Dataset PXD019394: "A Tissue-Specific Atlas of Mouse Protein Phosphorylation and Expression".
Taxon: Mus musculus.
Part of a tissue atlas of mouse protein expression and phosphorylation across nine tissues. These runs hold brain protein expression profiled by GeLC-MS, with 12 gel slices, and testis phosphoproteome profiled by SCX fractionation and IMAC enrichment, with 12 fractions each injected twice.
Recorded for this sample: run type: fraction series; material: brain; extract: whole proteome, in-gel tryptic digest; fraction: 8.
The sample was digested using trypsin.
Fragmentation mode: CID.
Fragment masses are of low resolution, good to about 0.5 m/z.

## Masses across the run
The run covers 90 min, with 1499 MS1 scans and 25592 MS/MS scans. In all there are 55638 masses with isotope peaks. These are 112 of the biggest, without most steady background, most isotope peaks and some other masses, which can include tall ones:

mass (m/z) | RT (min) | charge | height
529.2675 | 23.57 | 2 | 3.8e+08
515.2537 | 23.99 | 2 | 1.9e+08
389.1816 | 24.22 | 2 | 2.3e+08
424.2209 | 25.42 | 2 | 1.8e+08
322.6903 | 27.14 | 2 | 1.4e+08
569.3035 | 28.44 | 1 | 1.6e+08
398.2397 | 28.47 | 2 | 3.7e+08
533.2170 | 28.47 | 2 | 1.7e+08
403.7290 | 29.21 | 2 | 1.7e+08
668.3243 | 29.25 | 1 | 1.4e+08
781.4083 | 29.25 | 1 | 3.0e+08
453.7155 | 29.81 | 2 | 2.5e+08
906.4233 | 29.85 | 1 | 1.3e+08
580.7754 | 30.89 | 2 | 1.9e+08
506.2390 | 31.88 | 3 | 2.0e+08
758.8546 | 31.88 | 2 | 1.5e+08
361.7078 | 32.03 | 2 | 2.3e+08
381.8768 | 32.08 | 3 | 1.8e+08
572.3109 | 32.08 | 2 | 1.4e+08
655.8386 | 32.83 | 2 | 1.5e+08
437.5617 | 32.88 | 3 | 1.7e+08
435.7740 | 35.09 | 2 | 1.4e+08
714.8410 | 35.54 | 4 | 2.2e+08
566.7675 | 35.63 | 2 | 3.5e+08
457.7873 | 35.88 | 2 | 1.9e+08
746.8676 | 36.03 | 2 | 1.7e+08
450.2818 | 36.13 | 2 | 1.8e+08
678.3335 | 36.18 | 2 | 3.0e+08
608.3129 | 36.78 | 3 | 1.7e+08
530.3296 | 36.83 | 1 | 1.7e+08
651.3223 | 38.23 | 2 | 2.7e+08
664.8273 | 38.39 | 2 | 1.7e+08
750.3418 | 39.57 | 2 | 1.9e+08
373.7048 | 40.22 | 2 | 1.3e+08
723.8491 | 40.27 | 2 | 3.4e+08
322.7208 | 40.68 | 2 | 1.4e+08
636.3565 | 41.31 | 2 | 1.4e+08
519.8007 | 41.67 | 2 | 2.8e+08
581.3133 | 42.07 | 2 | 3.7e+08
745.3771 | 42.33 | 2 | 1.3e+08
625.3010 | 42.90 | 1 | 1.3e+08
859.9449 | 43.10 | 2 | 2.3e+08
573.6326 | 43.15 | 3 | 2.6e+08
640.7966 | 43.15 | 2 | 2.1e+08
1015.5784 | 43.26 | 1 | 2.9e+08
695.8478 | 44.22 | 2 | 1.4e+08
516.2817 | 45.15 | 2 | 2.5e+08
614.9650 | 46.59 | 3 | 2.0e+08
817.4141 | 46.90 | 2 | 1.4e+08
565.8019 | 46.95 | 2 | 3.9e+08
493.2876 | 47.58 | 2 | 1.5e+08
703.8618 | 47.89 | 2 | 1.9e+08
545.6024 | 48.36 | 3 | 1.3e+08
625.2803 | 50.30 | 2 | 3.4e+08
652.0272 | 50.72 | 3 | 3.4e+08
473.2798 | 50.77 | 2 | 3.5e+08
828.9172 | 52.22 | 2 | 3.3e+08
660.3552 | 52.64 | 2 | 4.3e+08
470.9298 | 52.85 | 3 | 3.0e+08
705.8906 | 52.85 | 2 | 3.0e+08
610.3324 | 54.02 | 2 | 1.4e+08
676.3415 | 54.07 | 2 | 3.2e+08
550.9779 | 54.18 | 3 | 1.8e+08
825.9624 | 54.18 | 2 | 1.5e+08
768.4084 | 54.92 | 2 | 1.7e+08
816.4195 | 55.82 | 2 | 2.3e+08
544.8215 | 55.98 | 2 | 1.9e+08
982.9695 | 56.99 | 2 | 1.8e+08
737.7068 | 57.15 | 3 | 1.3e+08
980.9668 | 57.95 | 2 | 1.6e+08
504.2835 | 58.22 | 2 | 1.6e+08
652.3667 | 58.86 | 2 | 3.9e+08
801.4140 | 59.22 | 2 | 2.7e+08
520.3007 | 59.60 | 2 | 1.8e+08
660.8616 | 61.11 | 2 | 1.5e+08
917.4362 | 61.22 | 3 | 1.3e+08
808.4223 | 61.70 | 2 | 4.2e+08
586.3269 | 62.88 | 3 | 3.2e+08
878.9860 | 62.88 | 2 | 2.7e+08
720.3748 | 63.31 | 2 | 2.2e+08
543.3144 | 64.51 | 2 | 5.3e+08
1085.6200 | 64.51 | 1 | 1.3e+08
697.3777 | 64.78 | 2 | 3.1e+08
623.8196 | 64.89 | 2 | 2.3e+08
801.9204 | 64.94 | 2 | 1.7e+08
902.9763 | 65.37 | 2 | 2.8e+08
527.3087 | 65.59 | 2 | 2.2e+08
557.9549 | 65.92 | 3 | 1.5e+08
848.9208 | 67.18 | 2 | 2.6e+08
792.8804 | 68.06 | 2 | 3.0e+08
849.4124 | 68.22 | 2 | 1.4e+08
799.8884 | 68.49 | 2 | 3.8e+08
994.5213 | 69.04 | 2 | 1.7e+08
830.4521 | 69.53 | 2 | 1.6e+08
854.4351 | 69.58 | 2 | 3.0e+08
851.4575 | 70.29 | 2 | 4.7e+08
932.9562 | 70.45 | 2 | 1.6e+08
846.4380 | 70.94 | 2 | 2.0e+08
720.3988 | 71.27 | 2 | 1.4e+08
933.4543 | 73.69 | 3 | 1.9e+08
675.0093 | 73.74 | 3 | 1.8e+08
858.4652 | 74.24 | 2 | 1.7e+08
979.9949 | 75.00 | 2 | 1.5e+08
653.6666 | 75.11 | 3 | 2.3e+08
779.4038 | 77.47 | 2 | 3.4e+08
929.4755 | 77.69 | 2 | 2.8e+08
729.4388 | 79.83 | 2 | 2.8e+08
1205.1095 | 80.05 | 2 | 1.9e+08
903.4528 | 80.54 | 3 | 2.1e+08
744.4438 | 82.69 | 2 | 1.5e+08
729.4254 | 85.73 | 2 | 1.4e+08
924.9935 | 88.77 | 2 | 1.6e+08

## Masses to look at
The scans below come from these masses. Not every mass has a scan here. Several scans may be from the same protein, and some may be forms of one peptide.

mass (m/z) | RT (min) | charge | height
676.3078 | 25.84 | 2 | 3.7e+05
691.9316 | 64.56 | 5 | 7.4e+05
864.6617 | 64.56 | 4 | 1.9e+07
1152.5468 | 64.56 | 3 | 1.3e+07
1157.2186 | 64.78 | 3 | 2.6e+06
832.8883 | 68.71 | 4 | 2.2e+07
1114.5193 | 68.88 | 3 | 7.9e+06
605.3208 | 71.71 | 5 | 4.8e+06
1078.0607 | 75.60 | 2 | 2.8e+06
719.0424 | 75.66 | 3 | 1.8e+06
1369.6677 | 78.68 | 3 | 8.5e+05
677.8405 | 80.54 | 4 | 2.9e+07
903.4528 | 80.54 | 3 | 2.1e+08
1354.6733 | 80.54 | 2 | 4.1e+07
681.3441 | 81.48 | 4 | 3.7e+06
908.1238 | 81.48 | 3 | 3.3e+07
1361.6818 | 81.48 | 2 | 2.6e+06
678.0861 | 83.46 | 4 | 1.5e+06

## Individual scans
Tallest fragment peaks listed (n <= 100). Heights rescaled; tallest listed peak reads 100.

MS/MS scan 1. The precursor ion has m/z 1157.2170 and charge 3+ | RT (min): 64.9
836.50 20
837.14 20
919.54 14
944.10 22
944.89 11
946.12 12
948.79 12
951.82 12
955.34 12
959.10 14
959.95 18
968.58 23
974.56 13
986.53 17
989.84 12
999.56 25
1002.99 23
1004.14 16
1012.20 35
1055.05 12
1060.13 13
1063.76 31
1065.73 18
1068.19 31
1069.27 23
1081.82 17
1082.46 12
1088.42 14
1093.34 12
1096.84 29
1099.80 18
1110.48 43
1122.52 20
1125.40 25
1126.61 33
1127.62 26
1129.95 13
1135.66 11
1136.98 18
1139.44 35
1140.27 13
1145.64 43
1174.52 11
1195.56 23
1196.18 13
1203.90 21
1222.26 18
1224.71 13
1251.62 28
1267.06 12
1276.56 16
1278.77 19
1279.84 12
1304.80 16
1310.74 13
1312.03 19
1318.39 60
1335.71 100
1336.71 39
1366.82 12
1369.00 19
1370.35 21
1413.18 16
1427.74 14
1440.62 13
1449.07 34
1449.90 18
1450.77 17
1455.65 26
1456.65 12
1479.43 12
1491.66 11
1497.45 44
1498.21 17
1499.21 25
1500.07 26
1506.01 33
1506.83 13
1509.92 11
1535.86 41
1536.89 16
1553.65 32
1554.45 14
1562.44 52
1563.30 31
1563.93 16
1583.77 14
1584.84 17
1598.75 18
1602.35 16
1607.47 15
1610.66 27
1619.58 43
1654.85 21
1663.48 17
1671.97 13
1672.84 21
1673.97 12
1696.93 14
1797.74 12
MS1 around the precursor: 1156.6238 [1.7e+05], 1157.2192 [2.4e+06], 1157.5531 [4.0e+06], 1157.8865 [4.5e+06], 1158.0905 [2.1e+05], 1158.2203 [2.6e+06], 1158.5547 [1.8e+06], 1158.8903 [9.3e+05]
Identified fragments: nothing assigned
ID: no reliable match

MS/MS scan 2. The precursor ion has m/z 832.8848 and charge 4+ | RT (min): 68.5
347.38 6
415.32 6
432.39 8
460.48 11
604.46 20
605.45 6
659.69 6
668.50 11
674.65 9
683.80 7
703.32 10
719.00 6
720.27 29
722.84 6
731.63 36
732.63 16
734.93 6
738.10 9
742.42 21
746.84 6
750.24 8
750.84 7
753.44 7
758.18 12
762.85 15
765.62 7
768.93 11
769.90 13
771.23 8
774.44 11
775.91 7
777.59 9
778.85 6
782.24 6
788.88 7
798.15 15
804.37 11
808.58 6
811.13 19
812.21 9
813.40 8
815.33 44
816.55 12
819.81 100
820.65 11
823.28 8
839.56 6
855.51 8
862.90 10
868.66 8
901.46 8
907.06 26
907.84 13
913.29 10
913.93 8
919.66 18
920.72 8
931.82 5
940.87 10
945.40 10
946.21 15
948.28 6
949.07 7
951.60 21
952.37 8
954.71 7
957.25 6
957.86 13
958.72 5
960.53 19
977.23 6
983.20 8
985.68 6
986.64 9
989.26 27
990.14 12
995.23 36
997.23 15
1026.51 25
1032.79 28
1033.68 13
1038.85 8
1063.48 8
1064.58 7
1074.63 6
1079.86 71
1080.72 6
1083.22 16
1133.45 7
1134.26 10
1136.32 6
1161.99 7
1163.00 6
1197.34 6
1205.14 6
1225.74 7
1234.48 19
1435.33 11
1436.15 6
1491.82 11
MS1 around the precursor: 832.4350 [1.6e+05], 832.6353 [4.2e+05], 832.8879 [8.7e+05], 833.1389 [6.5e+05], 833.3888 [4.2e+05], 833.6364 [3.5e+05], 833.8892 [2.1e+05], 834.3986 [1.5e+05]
Identified fragments:
347.38	y3+ +ISK
674.65	y6+ +TLL
731.63	y7+ +G
919.66	y9+ +GM
1063.48	y11+ +GS
668.50	y15++
995.23	y29+++
940.87	b16++
1083.22	b20++
1133.45	b21++ +T
1161.99	b22++ +G
1234.48	b24++ +SG
1435.33	b28++
1491.82	b29++ +L
901.46	y9-H2O+
815.33	y25-H2O+++
460.48	y4+ or y9++
732.63	y7+ isotope
920.72	y9+ isotope
1064.58	y11+ isotope
ID: ESESC[Carbamidomethyl]DC[Carbamidomethyl]LQGFQ[Deamidated]LTHSLGGGTGSGMGTLLISK (outside chance); else ESESC[Carbamidomethyl]DC[Carbamidomethyl]LQ[Deamidated]GFQLTHSLGGGTGSGMGTLLISK (outside chance); else ESESC[Carbamidomethyl]DC[Carbamidomethyl]LQGFQLTHSLGGGTGSGMGTLLISK via the M+1 peak (outside chance)
Protein: Tubulin beta-2A chain (Tubb2a, Q7TMM9) (or a close relative), if the peptide is right

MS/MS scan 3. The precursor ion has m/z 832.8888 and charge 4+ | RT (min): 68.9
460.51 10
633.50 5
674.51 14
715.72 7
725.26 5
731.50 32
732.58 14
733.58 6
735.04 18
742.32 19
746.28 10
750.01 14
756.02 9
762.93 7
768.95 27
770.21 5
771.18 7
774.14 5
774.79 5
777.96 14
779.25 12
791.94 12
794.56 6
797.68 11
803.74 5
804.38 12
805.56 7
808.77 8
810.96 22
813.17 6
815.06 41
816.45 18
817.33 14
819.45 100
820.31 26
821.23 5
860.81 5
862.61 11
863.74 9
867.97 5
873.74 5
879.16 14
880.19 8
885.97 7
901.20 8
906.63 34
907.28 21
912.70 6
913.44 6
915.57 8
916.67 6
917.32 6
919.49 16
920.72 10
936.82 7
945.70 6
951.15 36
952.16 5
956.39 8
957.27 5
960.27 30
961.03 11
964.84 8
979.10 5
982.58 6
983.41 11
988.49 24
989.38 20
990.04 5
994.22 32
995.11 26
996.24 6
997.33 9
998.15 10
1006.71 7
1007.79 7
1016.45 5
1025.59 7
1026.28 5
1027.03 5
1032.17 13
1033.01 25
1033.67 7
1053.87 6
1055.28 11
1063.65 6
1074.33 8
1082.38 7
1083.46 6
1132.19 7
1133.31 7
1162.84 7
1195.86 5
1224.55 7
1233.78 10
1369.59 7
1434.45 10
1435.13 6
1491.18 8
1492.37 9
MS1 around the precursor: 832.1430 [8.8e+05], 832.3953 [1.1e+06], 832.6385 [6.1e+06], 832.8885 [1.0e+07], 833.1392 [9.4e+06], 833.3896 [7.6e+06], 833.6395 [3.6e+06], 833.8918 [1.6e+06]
Identified fragments:
674.51	y6+
731.50	y7+ +G
862.61	y8+ +M
919.49	y9+ +G
1006.71	y10+ +S
1063.65	y11+ +G
997.33	b17++
1025.59	b18++ +G
1233.78	b24++
1491.18	b29++
815.06	y25-H2O+++
906.63	y27-H2O+++
460.51	y4+ or y9++
732.58	y7+ isotope
ID: ESESC[Carbamidomethyl]DC[Carbamidomethyl]LQGFQLTHSLGGGTGSGMGTLLISK via the M+1 peak (probable)
Protein: Tubulin beta-2A chain (Tubb2a, Q7TMM9) (or a close relative)

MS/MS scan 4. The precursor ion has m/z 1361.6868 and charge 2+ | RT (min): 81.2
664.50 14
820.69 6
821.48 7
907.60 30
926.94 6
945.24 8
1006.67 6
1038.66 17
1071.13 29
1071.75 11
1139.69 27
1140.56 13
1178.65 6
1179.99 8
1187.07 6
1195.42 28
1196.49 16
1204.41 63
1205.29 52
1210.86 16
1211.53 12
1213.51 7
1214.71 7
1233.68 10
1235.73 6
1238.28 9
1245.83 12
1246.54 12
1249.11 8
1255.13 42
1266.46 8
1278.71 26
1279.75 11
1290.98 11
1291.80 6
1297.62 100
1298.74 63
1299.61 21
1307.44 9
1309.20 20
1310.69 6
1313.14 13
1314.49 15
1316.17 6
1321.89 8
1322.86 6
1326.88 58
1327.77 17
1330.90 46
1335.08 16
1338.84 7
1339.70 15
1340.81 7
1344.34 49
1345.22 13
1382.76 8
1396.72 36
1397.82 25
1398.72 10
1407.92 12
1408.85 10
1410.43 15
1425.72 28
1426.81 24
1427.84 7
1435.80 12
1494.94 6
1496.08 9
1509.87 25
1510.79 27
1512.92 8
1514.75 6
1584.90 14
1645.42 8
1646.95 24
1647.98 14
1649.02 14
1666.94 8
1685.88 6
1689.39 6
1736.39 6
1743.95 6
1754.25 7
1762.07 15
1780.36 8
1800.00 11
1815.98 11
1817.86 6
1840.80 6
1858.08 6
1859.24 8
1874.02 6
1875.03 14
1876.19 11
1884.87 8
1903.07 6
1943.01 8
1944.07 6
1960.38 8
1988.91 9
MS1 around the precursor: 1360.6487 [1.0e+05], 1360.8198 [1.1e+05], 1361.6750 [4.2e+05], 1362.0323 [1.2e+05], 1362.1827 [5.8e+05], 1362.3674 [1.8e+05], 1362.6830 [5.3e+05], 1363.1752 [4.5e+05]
Identified fragments:
664.50	y5+
820.69	y7+ +GV
907.60	y8+ +S
1038.66	y9+ +M
1139.69	y10+ +T
1297.62	y12+ +SA
1396.72	y13+ +V
1509.87	y14+ +L
1646.95	y15+ +H
1874.02	y17+ +LN
1204.41	y22++
1326.88	b12+
1425.72	b13+ +V
1512.92	b14+ +S
1815.98	b17+ +ATM
1903.07	b18+ +S
1743.95	y16-NH3+
1407.92	b13-H2O+
1494.94	b14-H2O+
1666.94	b16-H2O+
1943.01	b19-NH3+
821.48	a8+
1875.03	a18+
1140.56	y10+ isotope
1298.74	y12+ isotope
1327.77	b12+ isotope
1397.82	y13+ isotope
1426.81	b13+ isotope
1510.79	y14+ isotope
1647.98	y15+ isotope
1944.07	b19-NH3+ isotope
ID: LTTPTYGDLNHLVSATMSGVTTC[Carbamidomethyl]LR[Methyl] (probable)
Protein: Tubulin beta-2A chain (Tubb2a, Q7TMM9) (or a close relative)

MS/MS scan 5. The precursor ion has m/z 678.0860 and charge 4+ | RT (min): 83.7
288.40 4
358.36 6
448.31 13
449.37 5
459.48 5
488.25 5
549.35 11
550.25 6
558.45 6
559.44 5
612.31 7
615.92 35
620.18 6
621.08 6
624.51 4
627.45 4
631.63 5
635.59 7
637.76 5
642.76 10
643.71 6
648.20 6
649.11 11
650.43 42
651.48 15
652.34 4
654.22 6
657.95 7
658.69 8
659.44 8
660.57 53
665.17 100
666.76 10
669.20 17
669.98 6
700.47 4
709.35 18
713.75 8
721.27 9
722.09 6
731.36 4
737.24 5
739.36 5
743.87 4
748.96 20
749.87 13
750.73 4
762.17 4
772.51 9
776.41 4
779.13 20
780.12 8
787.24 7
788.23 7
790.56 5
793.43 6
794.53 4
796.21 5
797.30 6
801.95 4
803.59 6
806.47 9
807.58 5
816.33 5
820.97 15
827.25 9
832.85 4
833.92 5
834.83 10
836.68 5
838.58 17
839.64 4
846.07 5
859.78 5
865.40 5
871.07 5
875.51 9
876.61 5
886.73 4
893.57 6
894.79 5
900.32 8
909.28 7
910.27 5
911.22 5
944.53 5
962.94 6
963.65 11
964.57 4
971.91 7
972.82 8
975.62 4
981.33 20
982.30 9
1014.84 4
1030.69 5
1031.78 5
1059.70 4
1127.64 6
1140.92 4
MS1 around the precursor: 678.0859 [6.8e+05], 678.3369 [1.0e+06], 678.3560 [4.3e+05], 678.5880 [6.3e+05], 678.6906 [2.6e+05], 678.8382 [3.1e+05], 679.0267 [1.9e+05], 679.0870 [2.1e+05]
Identified fragments:
448.31	y3+ +C[Carbamidomethyl]LR
549.35	y4+ +T
650.43	y5+ +T
806.47	y7+ +GV
893.57	y8+ +S
642.76	y12++
713.75	b13++
981.33	b19++
875.51	y8-H2O+
449.37	y3+ isotope
651.48	y5+ isotope
807.58	y7+ isotope
876.61	y8-H2O+ isotope
ID: LTTPTYGDLN[Deamidated]HLVSATMSGVTTC[Carbamidomethyl]LR (favoured)
Protein: Tubulin beta-2A chain (Tubb2a, Q7TMM9) (or a close relative), if the peptide is right

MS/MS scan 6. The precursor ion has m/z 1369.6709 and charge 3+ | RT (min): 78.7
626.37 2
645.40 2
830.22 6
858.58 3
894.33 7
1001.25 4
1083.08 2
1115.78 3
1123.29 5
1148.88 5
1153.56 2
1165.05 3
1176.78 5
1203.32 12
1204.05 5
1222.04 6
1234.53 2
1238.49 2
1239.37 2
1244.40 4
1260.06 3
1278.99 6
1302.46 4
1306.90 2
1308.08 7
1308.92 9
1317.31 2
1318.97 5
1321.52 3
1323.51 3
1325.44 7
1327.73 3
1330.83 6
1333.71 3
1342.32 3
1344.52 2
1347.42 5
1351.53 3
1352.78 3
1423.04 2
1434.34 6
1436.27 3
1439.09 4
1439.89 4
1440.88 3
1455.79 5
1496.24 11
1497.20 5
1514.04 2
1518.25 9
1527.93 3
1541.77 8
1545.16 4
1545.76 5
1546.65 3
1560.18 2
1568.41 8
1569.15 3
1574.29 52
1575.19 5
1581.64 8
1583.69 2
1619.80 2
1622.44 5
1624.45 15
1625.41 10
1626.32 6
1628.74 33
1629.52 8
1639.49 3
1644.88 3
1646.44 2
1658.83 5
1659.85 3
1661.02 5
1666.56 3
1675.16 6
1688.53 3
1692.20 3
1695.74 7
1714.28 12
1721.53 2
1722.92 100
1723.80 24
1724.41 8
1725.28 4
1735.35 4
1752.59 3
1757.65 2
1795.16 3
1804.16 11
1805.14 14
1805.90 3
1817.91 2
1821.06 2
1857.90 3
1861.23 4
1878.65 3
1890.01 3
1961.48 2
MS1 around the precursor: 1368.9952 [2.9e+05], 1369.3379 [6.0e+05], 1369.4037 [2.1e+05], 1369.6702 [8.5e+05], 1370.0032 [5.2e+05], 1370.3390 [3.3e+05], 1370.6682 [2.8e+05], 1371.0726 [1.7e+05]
Identified fragments:
1496.24	y27++
1624.45	y30++ +SAV
1722.92	y32++ +PV
1804.16	y33++ +Y
1203.32	y33+++
1961.48	y37++
858.58	b9+
1434.34	b27++
1714.28	y32-NH3++ or y32-H2O++
ID: ALSGGLYPVSAVLC[Carbamidomethyl]DDEIMLTIKPGEHGSTYGGN[Deamidated]PLGC[Carbamidomethyl]R via the M+1 peak (probable)
Protein: Ornithine aminotransferase, mitochondrial (Oat, P29758)

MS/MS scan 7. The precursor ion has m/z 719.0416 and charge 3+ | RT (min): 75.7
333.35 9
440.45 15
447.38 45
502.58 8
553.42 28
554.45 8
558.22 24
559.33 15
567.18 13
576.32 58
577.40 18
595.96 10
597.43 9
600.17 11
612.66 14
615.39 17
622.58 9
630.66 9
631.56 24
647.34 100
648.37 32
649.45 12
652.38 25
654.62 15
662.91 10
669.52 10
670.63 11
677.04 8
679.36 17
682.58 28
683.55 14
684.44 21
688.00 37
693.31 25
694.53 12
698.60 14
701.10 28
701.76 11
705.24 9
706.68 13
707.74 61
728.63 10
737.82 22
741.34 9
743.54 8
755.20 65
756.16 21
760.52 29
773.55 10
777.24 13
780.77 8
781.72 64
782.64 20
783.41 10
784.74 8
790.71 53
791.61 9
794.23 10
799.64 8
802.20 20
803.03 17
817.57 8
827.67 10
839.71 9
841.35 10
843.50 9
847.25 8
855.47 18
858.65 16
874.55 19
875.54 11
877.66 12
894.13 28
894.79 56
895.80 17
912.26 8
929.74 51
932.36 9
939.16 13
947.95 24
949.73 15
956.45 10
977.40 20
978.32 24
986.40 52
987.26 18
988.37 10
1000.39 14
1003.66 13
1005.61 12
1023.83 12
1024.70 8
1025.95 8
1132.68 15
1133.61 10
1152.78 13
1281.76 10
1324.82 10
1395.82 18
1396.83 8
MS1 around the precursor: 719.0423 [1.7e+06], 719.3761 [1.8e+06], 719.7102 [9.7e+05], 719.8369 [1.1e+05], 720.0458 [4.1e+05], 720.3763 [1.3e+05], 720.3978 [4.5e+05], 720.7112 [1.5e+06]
Identified fragments:
333.35	y3+ +ADK
447.38	y4+ +N
576.32	y5+ +E
647.34	y6+ +A
760.52	y7+ +L
874.55	y8+ +N
1003.66	y9+ +E
502.58	y9++
1132.68	y10+ +E
567.18	y10++
631.56	y11++ +E
688.00	y12++ +L
737.82	y13++ +V
802.20	y14++ +E
858.65	y15++ +L
894.13	y16++ +A
929.74	y17++ +A
986.40	y18++ +I
440.45	b5+
553.42	b6+ +L
682.58	b7+ +E
1023.83	b10+ +VLE
1152.78	b11+ +E
1281.76	b12+ +E
1395.82	b13+ +N
698.60	b13++
755.20	b14++ +L
790.71	b15++ +A
912.26	b17++ +EN
947.95	b18++ +A
781.72	b8+ or b15-H2O++
554.45	b6+ isotope
577.40	y5+ isotope
648.37	y6+ isotope
683.55	b7+ isotope
875.54	y8+ isotope
1024.70	b10+ isotope
1133.61	y10+ isotope
1396.83	b13+ isotope
ID: IAIAALEVLEEENLAENADK (secure)
Protein: Ornithine aminotransferase, mitochondrial (Oat, P29758)

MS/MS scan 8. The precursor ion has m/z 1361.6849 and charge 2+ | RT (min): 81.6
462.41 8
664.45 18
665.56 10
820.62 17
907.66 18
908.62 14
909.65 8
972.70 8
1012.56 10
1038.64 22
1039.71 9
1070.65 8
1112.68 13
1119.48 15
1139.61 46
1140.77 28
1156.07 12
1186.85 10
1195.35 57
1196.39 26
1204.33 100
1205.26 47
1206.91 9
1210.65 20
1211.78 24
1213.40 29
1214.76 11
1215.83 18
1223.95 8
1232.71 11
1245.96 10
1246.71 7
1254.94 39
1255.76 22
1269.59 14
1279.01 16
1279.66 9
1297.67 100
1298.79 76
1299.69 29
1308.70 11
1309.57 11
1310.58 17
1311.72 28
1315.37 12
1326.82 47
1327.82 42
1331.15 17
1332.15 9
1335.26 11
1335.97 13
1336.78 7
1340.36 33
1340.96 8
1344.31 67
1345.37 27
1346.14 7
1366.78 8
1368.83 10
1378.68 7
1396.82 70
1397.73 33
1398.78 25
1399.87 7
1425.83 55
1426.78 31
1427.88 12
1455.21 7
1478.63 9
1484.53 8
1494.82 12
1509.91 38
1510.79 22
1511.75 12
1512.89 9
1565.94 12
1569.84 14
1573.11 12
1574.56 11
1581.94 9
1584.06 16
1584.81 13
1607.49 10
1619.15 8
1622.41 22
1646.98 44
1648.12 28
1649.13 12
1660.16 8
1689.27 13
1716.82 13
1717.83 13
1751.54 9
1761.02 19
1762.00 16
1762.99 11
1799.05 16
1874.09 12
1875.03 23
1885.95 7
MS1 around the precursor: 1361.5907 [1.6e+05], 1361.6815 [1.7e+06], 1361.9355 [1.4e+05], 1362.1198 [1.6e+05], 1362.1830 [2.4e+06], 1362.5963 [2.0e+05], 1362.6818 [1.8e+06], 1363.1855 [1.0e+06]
Same precursor as scan 4 and at about the same time. The peaks in common include scan 4's y9+, y10+, y12+, y13+, y14+, y15+, y17+ and y22++.
Identified fragments:
462.41	y3+ +C[Carbamidomethyl]LR[Methyl]
664.45	y5+ +TT
820.62	y7+ +GV
907.66	y8+ +S
1038.64	y9+ +M
1139.61	y10+ +T
1210.65	y11+ +A
1297.67	y12+ +S
1396.82	y13+ +V
1509.91	y14+ +L
1646.98	y15+ +H
1761.02	y16+ +N
1874.09	y17+ +L
1204.33	y22++
1254.94	y23++ +T
1326.82	b12+
1425.83	b13+ +V
1378.68	y13-H2O+
1195.35	y22-H2O++
1308.70	b12-H2O+
1494.82	b14-H2O+
1565.94	b15-H2O+
1799.05	b17-NH3+
1885.95	b18-NH3+
1875.03	a18+
665.56	y5+ isotope
1039.71	y9+ isotope
1140.77	y10+ isotope
1298.79	y12+ isotope
1309.57	b12-H2O+ isotope
1327.82	b12+ isotope
1397.73	y13+ isotope
1426.78	b13+ isotope
1510.79	y14+ isotope
1648.12	y15+ isotope
1762.00	y16+ isotope
ID: LTTPTYGDLNHLVSATMSGVTTC[Carbamidomethyl]LR[Methyl] (probable)
Protein: Tubulin beta-2A chain (Tubb2a, Q7TMM9) (or a close relative)

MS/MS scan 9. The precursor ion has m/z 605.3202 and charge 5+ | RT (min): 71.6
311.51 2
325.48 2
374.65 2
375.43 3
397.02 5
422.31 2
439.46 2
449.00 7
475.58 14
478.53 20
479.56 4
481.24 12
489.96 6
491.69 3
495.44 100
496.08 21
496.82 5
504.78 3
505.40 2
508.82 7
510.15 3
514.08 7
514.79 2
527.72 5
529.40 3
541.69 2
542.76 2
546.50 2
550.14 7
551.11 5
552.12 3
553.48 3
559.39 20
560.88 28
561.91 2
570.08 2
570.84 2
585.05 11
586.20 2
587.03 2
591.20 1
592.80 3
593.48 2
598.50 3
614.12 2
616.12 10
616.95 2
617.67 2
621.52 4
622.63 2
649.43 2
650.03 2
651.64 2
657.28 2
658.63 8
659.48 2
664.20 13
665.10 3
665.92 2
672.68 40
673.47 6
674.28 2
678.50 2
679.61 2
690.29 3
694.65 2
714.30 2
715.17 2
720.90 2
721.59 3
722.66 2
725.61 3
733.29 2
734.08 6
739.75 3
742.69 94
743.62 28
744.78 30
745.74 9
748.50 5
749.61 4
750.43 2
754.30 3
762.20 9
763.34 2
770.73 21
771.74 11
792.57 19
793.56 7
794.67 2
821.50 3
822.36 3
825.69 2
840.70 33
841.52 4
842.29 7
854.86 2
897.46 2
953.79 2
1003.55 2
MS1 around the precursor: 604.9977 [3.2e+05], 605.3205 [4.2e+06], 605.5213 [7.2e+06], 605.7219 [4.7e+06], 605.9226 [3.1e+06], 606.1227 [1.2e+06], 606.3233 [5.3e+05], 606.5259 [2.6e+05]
Identified fragments:
842.29	y9+
478.53	y10++ +I
585.05	y12++ +NV
742.69	y15++ +PAF
495.44	y15+++
840.70	y17++ +PV
560.88	y17+++
744.78	y22+++
550.14	b5+
559.39	b11++
616.12	b12++ +I
672.68	b13++ +L
770.73	b15++ +PV
ID: HIADLAGNPEVILPVPAFNVIN[Deamidated]GGSHAGNK (favoured); else HIADLAGNPEVILPVPAFNVINGGSHAGN[Deamidated]K (outside chance)
Positional isomers that this scan does not fully resolve.
Protein: Alpha-enolase (Eno1, P17182)

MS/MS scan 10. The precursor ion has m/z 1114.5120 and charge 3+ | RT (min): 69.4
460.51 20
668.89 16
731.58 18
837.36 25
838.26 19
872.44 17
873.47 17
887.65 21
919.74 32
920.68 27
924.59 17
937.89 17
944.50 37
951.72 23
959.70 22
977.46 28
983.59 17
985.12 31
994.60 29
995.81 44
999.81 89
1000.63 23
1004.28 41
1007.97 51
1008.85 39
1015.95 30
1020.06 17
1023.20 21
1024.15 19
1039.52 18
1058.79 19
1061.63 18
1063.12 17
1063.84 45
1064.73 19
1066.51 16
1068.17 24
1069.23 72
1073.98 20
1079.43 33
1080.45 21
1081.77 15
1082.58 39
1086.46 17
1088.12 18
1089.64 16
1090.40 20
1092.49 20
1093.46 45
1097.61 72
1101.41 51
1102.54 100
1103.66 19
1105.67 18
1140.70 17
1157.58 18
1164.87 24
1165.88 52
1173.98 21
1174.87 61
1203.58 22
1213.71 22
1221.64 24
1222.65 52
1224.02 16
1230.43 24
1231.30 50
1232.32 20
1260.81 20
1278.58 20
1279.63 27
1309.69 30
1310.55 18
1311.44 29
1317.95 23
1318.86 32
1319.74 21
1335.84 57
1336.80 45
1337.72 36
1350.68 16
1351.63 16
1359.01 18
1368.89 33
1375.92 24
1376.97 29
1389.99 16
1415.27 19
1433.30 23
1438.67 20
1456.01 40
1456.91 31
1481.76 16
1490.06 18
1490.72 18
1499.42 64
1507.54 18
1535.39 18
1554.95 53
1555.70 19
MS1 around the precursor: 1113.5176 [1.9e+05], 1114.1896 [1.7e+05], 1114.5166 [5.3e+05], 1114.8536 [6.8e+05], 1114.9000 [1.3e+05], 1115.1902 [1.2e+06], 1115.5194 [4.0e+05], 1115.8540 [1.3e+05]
Identified fragments:
460.51	y4+
731.58	y7+ +GTL
919.74	y9+ +GM
1063.84	y11+ +GS
1164.87	y12+ +T
1335.84	y15+ +GGG
837.36	y18++ +HSL
887.65	y19++ +T
944.50	y20++ +L
1081.77	y22++ +FQ
1004.28	b17++
1554.95	b30++
1105.67	b9-H2O+
1317.95	y26++ or y15-H2O+
1064.73	y11+ isotope
1336.80	y15+ isotope
ID: ESESC[Carbamidomethyl]DC[Propionamide]LQGFQLTHSLGGGTGSGMGTLLISK (favoured)
Protein: Tubulin beta-2A chain (Tubb2a, Q7TMM9) (or a close relative), if the peptide is right

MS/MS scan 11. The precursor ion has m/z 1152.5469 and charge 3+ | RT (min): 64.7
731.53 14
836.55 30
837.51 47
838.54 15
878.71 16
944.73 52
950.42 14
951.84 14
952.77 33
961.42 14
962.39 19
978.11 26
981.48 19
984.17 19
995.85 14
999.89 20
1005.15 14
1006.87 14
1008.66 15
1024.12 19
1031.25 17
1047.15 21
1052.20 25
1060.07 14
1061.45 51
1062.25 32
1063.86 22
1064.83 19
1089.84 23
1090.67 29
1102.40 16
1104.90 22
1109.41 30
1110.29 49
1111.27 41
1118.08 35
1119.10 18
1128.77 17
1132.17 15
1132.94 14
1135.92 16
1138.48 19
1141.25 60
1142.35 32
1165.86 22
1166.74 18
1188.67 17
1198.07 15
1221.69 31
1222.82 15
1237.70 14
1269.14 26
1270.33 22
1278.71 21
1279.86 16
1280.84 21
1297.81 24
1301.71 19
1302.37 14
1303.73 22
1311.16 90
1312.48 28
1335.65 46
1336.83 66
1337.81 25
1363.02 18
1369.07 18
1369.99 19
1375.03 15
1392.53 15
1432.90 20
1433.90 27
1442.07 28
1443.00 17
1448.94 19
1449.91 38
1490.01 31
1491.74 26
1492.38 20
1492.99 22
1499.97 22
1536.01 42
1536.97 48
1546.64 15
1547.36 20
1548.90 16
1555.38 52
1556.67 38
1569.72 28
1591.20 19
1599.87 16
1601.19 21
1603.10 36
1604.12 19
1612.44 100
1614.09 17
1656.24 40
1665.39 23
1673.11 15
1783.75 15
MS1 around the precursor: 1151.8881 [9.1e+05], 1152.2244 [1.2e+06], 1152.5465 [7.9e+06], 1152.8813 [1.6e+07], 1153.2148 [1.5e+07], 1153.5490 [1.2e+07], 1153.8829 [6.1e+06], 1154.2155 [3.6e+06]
Identified fragments:
731.53	y7+
1221.69	y13+
1278.71	y14+ +G
1335.65	y15+ +G
1536.01	y17+ +SL
1110.29	y23++
1311.16	y26++ +C[Carbamidomethyl]LQ
1491.74	y29++ +SC[Carbamidomethyl]D
1556.67	y30++ +E
1599.87	y31++ +S
1109.41	b9+
1237.70	b10+ +Q
1569.72	b13+ +GFQ
1783.75	b15+ +LT
1061.45	b18++ +HSL
1089.84	b19++ +G
1118.08	b20++ +G
1269.14	b24++
1297.81	b25++ +G
1363.02	b26++ +M
1442.07	b28++ +GT
1555.38	b30++ +LL
1222.82	y13+ isotope
1279.86	y14+ isotope
1536.97	y17+ isotope
ID: KESESC[Carbamidomethyl]DC[Carbamidomethyl]LQGFQLTHSLGGGTGSGMGTLLISK (secure)
Protein: Tubulin beta-2A chain (Tubb2a, Q7TMM9) (or a close relative)

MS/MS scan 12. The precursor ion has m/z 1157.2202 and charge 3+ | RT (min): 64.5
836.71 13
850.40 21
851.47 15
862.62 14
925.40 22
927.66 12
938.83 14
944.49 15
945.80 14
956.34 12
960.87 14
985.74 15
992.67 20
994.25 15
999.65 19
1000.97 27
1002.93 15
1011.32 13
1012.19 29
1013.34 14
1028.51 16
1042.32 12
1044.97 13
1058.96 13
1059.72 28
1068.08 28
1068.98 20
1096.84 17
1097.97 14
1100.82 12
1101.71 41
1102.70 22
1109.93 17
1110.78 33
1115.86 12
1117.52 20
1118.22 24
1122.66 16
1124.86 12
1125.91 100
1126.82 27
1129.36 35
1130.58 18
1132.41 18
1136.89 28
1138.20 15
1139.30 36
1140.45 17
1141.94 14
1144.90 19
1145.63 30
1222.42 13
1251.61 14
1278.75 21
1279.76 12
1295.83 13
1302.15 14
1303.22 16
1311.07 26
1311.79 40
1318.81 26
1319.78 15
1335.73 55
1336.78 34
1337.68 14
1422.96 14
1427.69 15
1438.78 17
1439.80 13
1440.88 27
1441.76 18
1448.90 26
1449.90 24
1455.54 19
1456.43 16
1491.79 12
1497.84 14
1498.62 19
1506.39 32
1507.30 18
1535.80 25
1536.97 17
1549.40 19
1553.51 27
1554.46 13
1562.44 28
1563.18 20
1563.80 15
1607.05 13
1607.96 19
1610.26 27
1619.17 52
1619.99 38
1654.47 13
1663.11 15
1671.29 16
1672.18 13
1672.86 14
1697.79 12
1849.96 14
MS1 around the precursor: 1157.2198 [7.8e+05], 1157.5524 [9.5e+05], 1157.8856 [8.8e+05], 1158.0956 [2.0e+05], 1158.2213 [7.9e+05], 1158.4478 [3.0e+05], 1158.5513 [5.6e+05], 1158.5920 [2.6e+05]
Compared with scan 11, the neutral mass is about 14.02 Da heavier. Recurring here: that scan's y14+, y15+ and y17+. Moved by the same mass, divided by the ion's charge: scan 11's b10+ to 1251.61, b18++ to 1068.08, b30++ to 1562.44, y29++ to 1498.62, y30++ to 1563.18.
Identified fragments:
862.62	y8+
1278.75	y14+
1335.73	y15+ +G
1535.80	y17+ +SL
1672.86	y18+ +H
1498.62	y29++
1563.18	y30++ +E
1607.05	y31++ +S
1671.29	y32++ +E
850.40	b7+
1251.61	b10+ +C[Carbamidomethyl]LQ
1068.08	b18++
1562.44	b30++
1619.17	b31++ +I
1455.54	b12+ or y28++
851.47	b7+ isotope
1279.76	y14+ isotope
1336.78	y15+ isotope
1536.97	y17+ isotope
ID: KESESC[Propionamide]DC[Carbamidomethyl]LQGFQLTHSLGGGTGSGMGTLLISK (favoured)
Protein: Tubulin beta-2A chain (Tubb2a, Q7TMM9) (or a close relative), if the peptide is right

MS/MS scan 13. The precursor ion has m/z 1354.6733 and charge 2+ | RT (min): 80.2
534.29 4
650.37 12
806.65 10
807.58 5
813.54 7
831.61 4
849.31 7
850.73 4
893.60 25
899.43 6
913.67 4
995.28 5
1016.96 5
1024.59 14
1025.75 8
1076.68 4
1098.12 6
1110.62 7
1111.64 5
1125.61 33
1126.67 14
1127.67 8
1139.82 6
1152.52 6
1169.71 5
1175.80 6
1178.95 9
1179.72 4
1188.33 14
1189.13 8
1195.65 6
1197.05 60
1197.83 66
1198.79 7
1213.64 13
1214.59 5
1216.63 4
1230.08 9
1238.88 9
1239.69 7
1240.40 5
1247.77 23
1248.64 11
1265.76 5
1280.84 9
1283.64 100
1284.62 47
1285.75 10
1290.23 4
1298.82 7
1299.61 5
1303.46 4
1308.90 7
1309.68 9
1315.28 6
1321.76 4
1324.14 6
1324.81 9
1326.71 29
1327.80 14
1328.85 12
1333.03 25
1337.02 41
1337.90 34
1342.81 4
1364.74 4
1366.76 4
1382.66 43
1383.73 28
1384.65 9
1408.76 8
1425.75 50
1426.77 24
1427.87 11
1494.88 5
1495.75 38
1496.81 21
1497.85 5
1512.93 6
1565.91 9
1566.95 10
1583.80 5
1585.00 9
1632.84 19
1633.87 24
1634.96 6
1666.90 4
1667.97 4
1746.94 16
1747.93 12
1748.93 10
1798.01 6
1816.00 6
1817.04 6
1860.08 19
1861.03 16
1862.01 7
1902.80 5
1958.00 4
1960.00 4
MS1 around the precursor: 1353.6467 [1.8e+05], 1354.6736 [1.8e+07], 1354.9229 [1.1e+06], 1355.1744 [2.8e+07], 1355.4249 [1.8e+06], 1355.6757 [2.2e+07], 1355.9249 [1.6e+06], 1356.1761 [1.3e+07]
Relative to scan 8, this peptide measures about 14.02 Da lighter. Shared peaks include that scan's b12+ and b13+. Shifted by that mass: that scan's y5+ to 650.37, y7+ to 806.65, y8+ to 893.60, y9+ to 1024.59, y10+ to 1125.61.
Identified fragments:
650.37	y5+
806.65	y7+ +GV
893.60	y8+ +S
1024.59	y9+ +M
1125.61	y10+ +T
1283.64	y12+ +SA
1382.66	y13+ +V
1495.75	y14+ +L
1632.84	y15+ +H
1746.94	y16+ +N
1860.08	y17+ +L
1098.12	y20++ +YGD
1197.05	y22++ +PT
1247.77	y23++ +T
849.31	b8+
1076.68	b10+ +LN
1213.64	b11+ +H
1326.71	b12+ +L
1425.75	b13+ +V
1512.93	b14+ +S
1583.80	b15+ +A
1816.00	b17+ +TM
1960.00	b19+ +SG
1364.74	y13-H2O+
1958.00	y18-NH3+
1188.33	y22-H2O++
1238.88	y23-H2O++
1195.65	b11-H2O+
1309.68	b12-NH3+
1408.76	b13-NH3+
1494.88	b14-H2O+
1565.91	b15-H2O+
1666.90	b16-H2O+
1798.01	b17-H2O+
807.58	y7+ isotope
1025.75	y9+ isotope
1126.67	y10+ isotope
1214.59	b11+ isotope
1284.62	y12+ isotope
1327.80	b12+ isotope
1383.73	y13+ isotope
1426.77	b13+ isotope
1496.81	y14+ isotope
1566.95	b15-H2O+ isotope
1633.87	y15+ isotope
1747.93	y16+ isotope
1817.04	b17+ isotope
1861.03	y17+ isotope
ID: LTTPTYGDLNHLVSATMSGVTTC[Carbamidomethyl]LR (secure)
Protein: Tubulin beta-2A chain (Tubb2a, Q7TMM9) (or a close relative)

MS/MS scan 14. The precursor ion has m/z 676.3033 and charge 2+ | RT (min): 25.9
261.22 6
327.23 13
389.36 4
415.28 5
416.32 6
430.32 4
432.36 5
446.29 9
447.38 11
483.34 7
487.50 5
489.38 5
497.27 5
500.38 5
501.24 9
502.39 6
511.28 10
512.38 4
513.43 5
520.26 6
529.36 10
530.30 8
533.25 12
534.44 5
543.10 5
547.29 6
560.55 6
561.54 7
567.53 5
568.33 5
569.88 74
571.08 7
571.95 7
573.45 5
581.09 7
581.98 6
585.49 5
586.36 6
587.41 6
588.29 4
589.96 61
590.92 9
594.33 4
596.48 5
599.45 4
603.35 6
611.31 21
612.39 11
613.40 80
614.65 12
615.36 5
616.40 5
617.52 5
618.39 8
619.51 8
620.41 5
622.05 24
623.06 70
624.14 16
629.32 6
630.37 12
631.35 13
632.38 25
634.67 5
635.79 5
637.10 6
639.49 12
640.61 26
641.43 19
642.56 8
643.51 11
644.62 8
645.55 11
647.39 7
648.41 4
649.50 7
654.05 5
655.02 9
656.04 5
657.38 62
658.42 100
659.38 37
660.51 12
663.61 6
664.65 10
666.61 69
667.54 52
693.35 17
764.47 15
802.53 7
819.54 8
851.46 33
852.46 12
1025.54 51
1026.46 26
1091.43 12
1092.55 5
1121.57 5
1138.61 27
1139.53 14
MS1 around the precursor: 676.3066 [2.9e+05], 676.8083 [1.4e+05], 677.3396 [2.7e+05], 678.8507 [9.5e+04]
Identified fragments:
261.22	y3+ +GGK
389.36	y4+ +Q
446.29	y5+ +G
533.25	y6+ +S
693.35	y7+ +C[Carbamidomethyl]
764.47	y8+ +A
851.46	y9+ +S
1025.54	y10+ +C[Propionamide]
1138.61	y11+ +L
569.88	y11++
619.51	y12++ +V
327.23	b3+ +NVL
501.24	b4+ +C[Propionamide]
819.54	b7+ +SAC[Carbamidomethyl]
1091.43	b10+ +SGQ
1121.57	y11-NH3+
483.34	b4-H2O+
631.35	a6+
534.44	y6+ isotope
852.46	y9+ isotope
1026.46	y10+ isotope
1092.55	b10+ isotope
1139.53	y11+ isotope
ID: NVLC[Propionamide]SAC[Carbamidomethyl]SGQGGK (probable)
Protein: DnaJ homolog subfamily A member 2 (Dnaja2, Q9QYJ0)

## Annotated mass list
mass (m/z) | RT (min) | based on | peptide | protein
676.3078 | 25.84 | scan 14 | NVLC[Propionamide]SAC[Carbamidomethyl]SGQGGK | Dnaja2
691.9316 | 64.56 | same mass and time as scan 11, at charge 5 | KESESC[Carbamidomethyl]DC[Carbamidomethyl]LQGFQLTHSLGGGTGSGMGTLLISK | Tubb2a (or a close relative)
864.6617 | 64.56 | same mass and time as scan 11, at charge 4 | KESESC[Carbamidomethyl]DC[Carbamidomethyl]LQGFQLTHSLGGGTGSGMGTLLISK | Tubb2a (or a close relative)
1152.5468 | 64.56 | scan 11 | KESESC[Carbamidomethyl]DC[Carbamidomethyl]LQGFQLTHSLGGGTGSGMGTLLISK | Tubb2a (or a close relative)
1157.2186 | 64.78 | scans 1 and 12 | KESESC[Propionamide]DC[Carbamidomethyl]LQGFQLTHSLGGGTGSGMGTLLISK (uncertain) | Tubb2a (or a close relative), if the peptide is right
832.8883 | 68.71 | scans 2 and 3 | ESESC[Carbamidomethyl]DC[Carbamidomethyl]LQGFQLTHSLGGGTGSGMGTLLISK via the M+1 peak | Tubb2a (or a close relative)
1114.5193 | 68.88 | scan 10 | ESESC[Carbamidomethyl]DC[Propionamide]LQGFQLTHSLGGGTGSGMGTLLISK (uncertain) | Tubb2a (or a close relative), if the peptide is right
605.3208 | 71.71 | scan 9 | HIADLAGNPEVILPVPAFNVIN[Deamidated]GGSHAGNK (site uncertain) | Eno1
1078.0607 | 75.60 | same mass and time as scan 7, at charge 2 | IAIAALEVLEEENLAENADK | Oat
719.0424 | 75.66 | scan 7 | IAIAALEVLEEENLAENADK | Oat
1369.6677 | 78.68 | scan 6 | ALSGGLYPVSAVLC[Carbamidomethyl]DDEIMLTIKPGEHGSTYGGN[Deamidated]PLGC[Carbamidomethyl]R via the M+1 peak | Oat
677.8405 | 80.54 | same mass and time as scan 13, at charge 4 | LTTPTYGDLNHLVSATMSGVTTC[Carbamidomethyl]LR | Tubb2a (or a close relative)
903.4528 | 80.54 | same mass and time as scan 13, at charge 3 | LTTPTYGDLNHLVSATMSGVTTC[Carbamidomethyl]LR | Tubb2a (or a close relative)
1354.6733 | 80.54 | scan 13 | LTTPTYGDLNHLVSATMSGVTTC[Carbamidomethyl]LR | Tubb2a (or a close relative)
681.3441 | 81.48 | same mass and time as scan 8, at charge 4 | LTTPTYGDLNHLVSATMSGVTTC[Carbamidomethyl]LR[Methyl] | Tubb2a (or a close relative)
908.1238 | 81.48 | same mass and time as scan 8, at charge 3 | LTTPTYGDLNHLVSATMSGVTTC[Carbamidomethyl]LR[Methyl] | Tubb2a (or a close relative)
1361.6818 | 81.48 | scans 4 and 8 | LTTPTYGDLNHLVSATMSGVTTC[Carbamidomethyl]LR[Methyl] | Tubb2a (or a close relative)
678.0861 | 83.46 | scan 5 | LTTPTYGDLN[Deamidated]HLVSATMSGVTTC[Carbamidomethyl]LR (uncertain) | Tubb2a (or a close relative), if the peptide is right

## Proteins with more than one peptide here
- Scans 3, 4, 8, 11 and 13: 3 peptides of Tubulin beta-2A chain (Tubb2a, Q7TMM9). These scans cover residues 122-154 and 217-241 of its 445 residues. Each could also come from a close relative. Scans 2, 5, 10 and 12 may belong here too.
- Scans 6 and 7: 2 peptides of Ornithine aminotransferase, mitochondrial (Oat, P29758). These scans cover residues 293-351 of its 439 residues.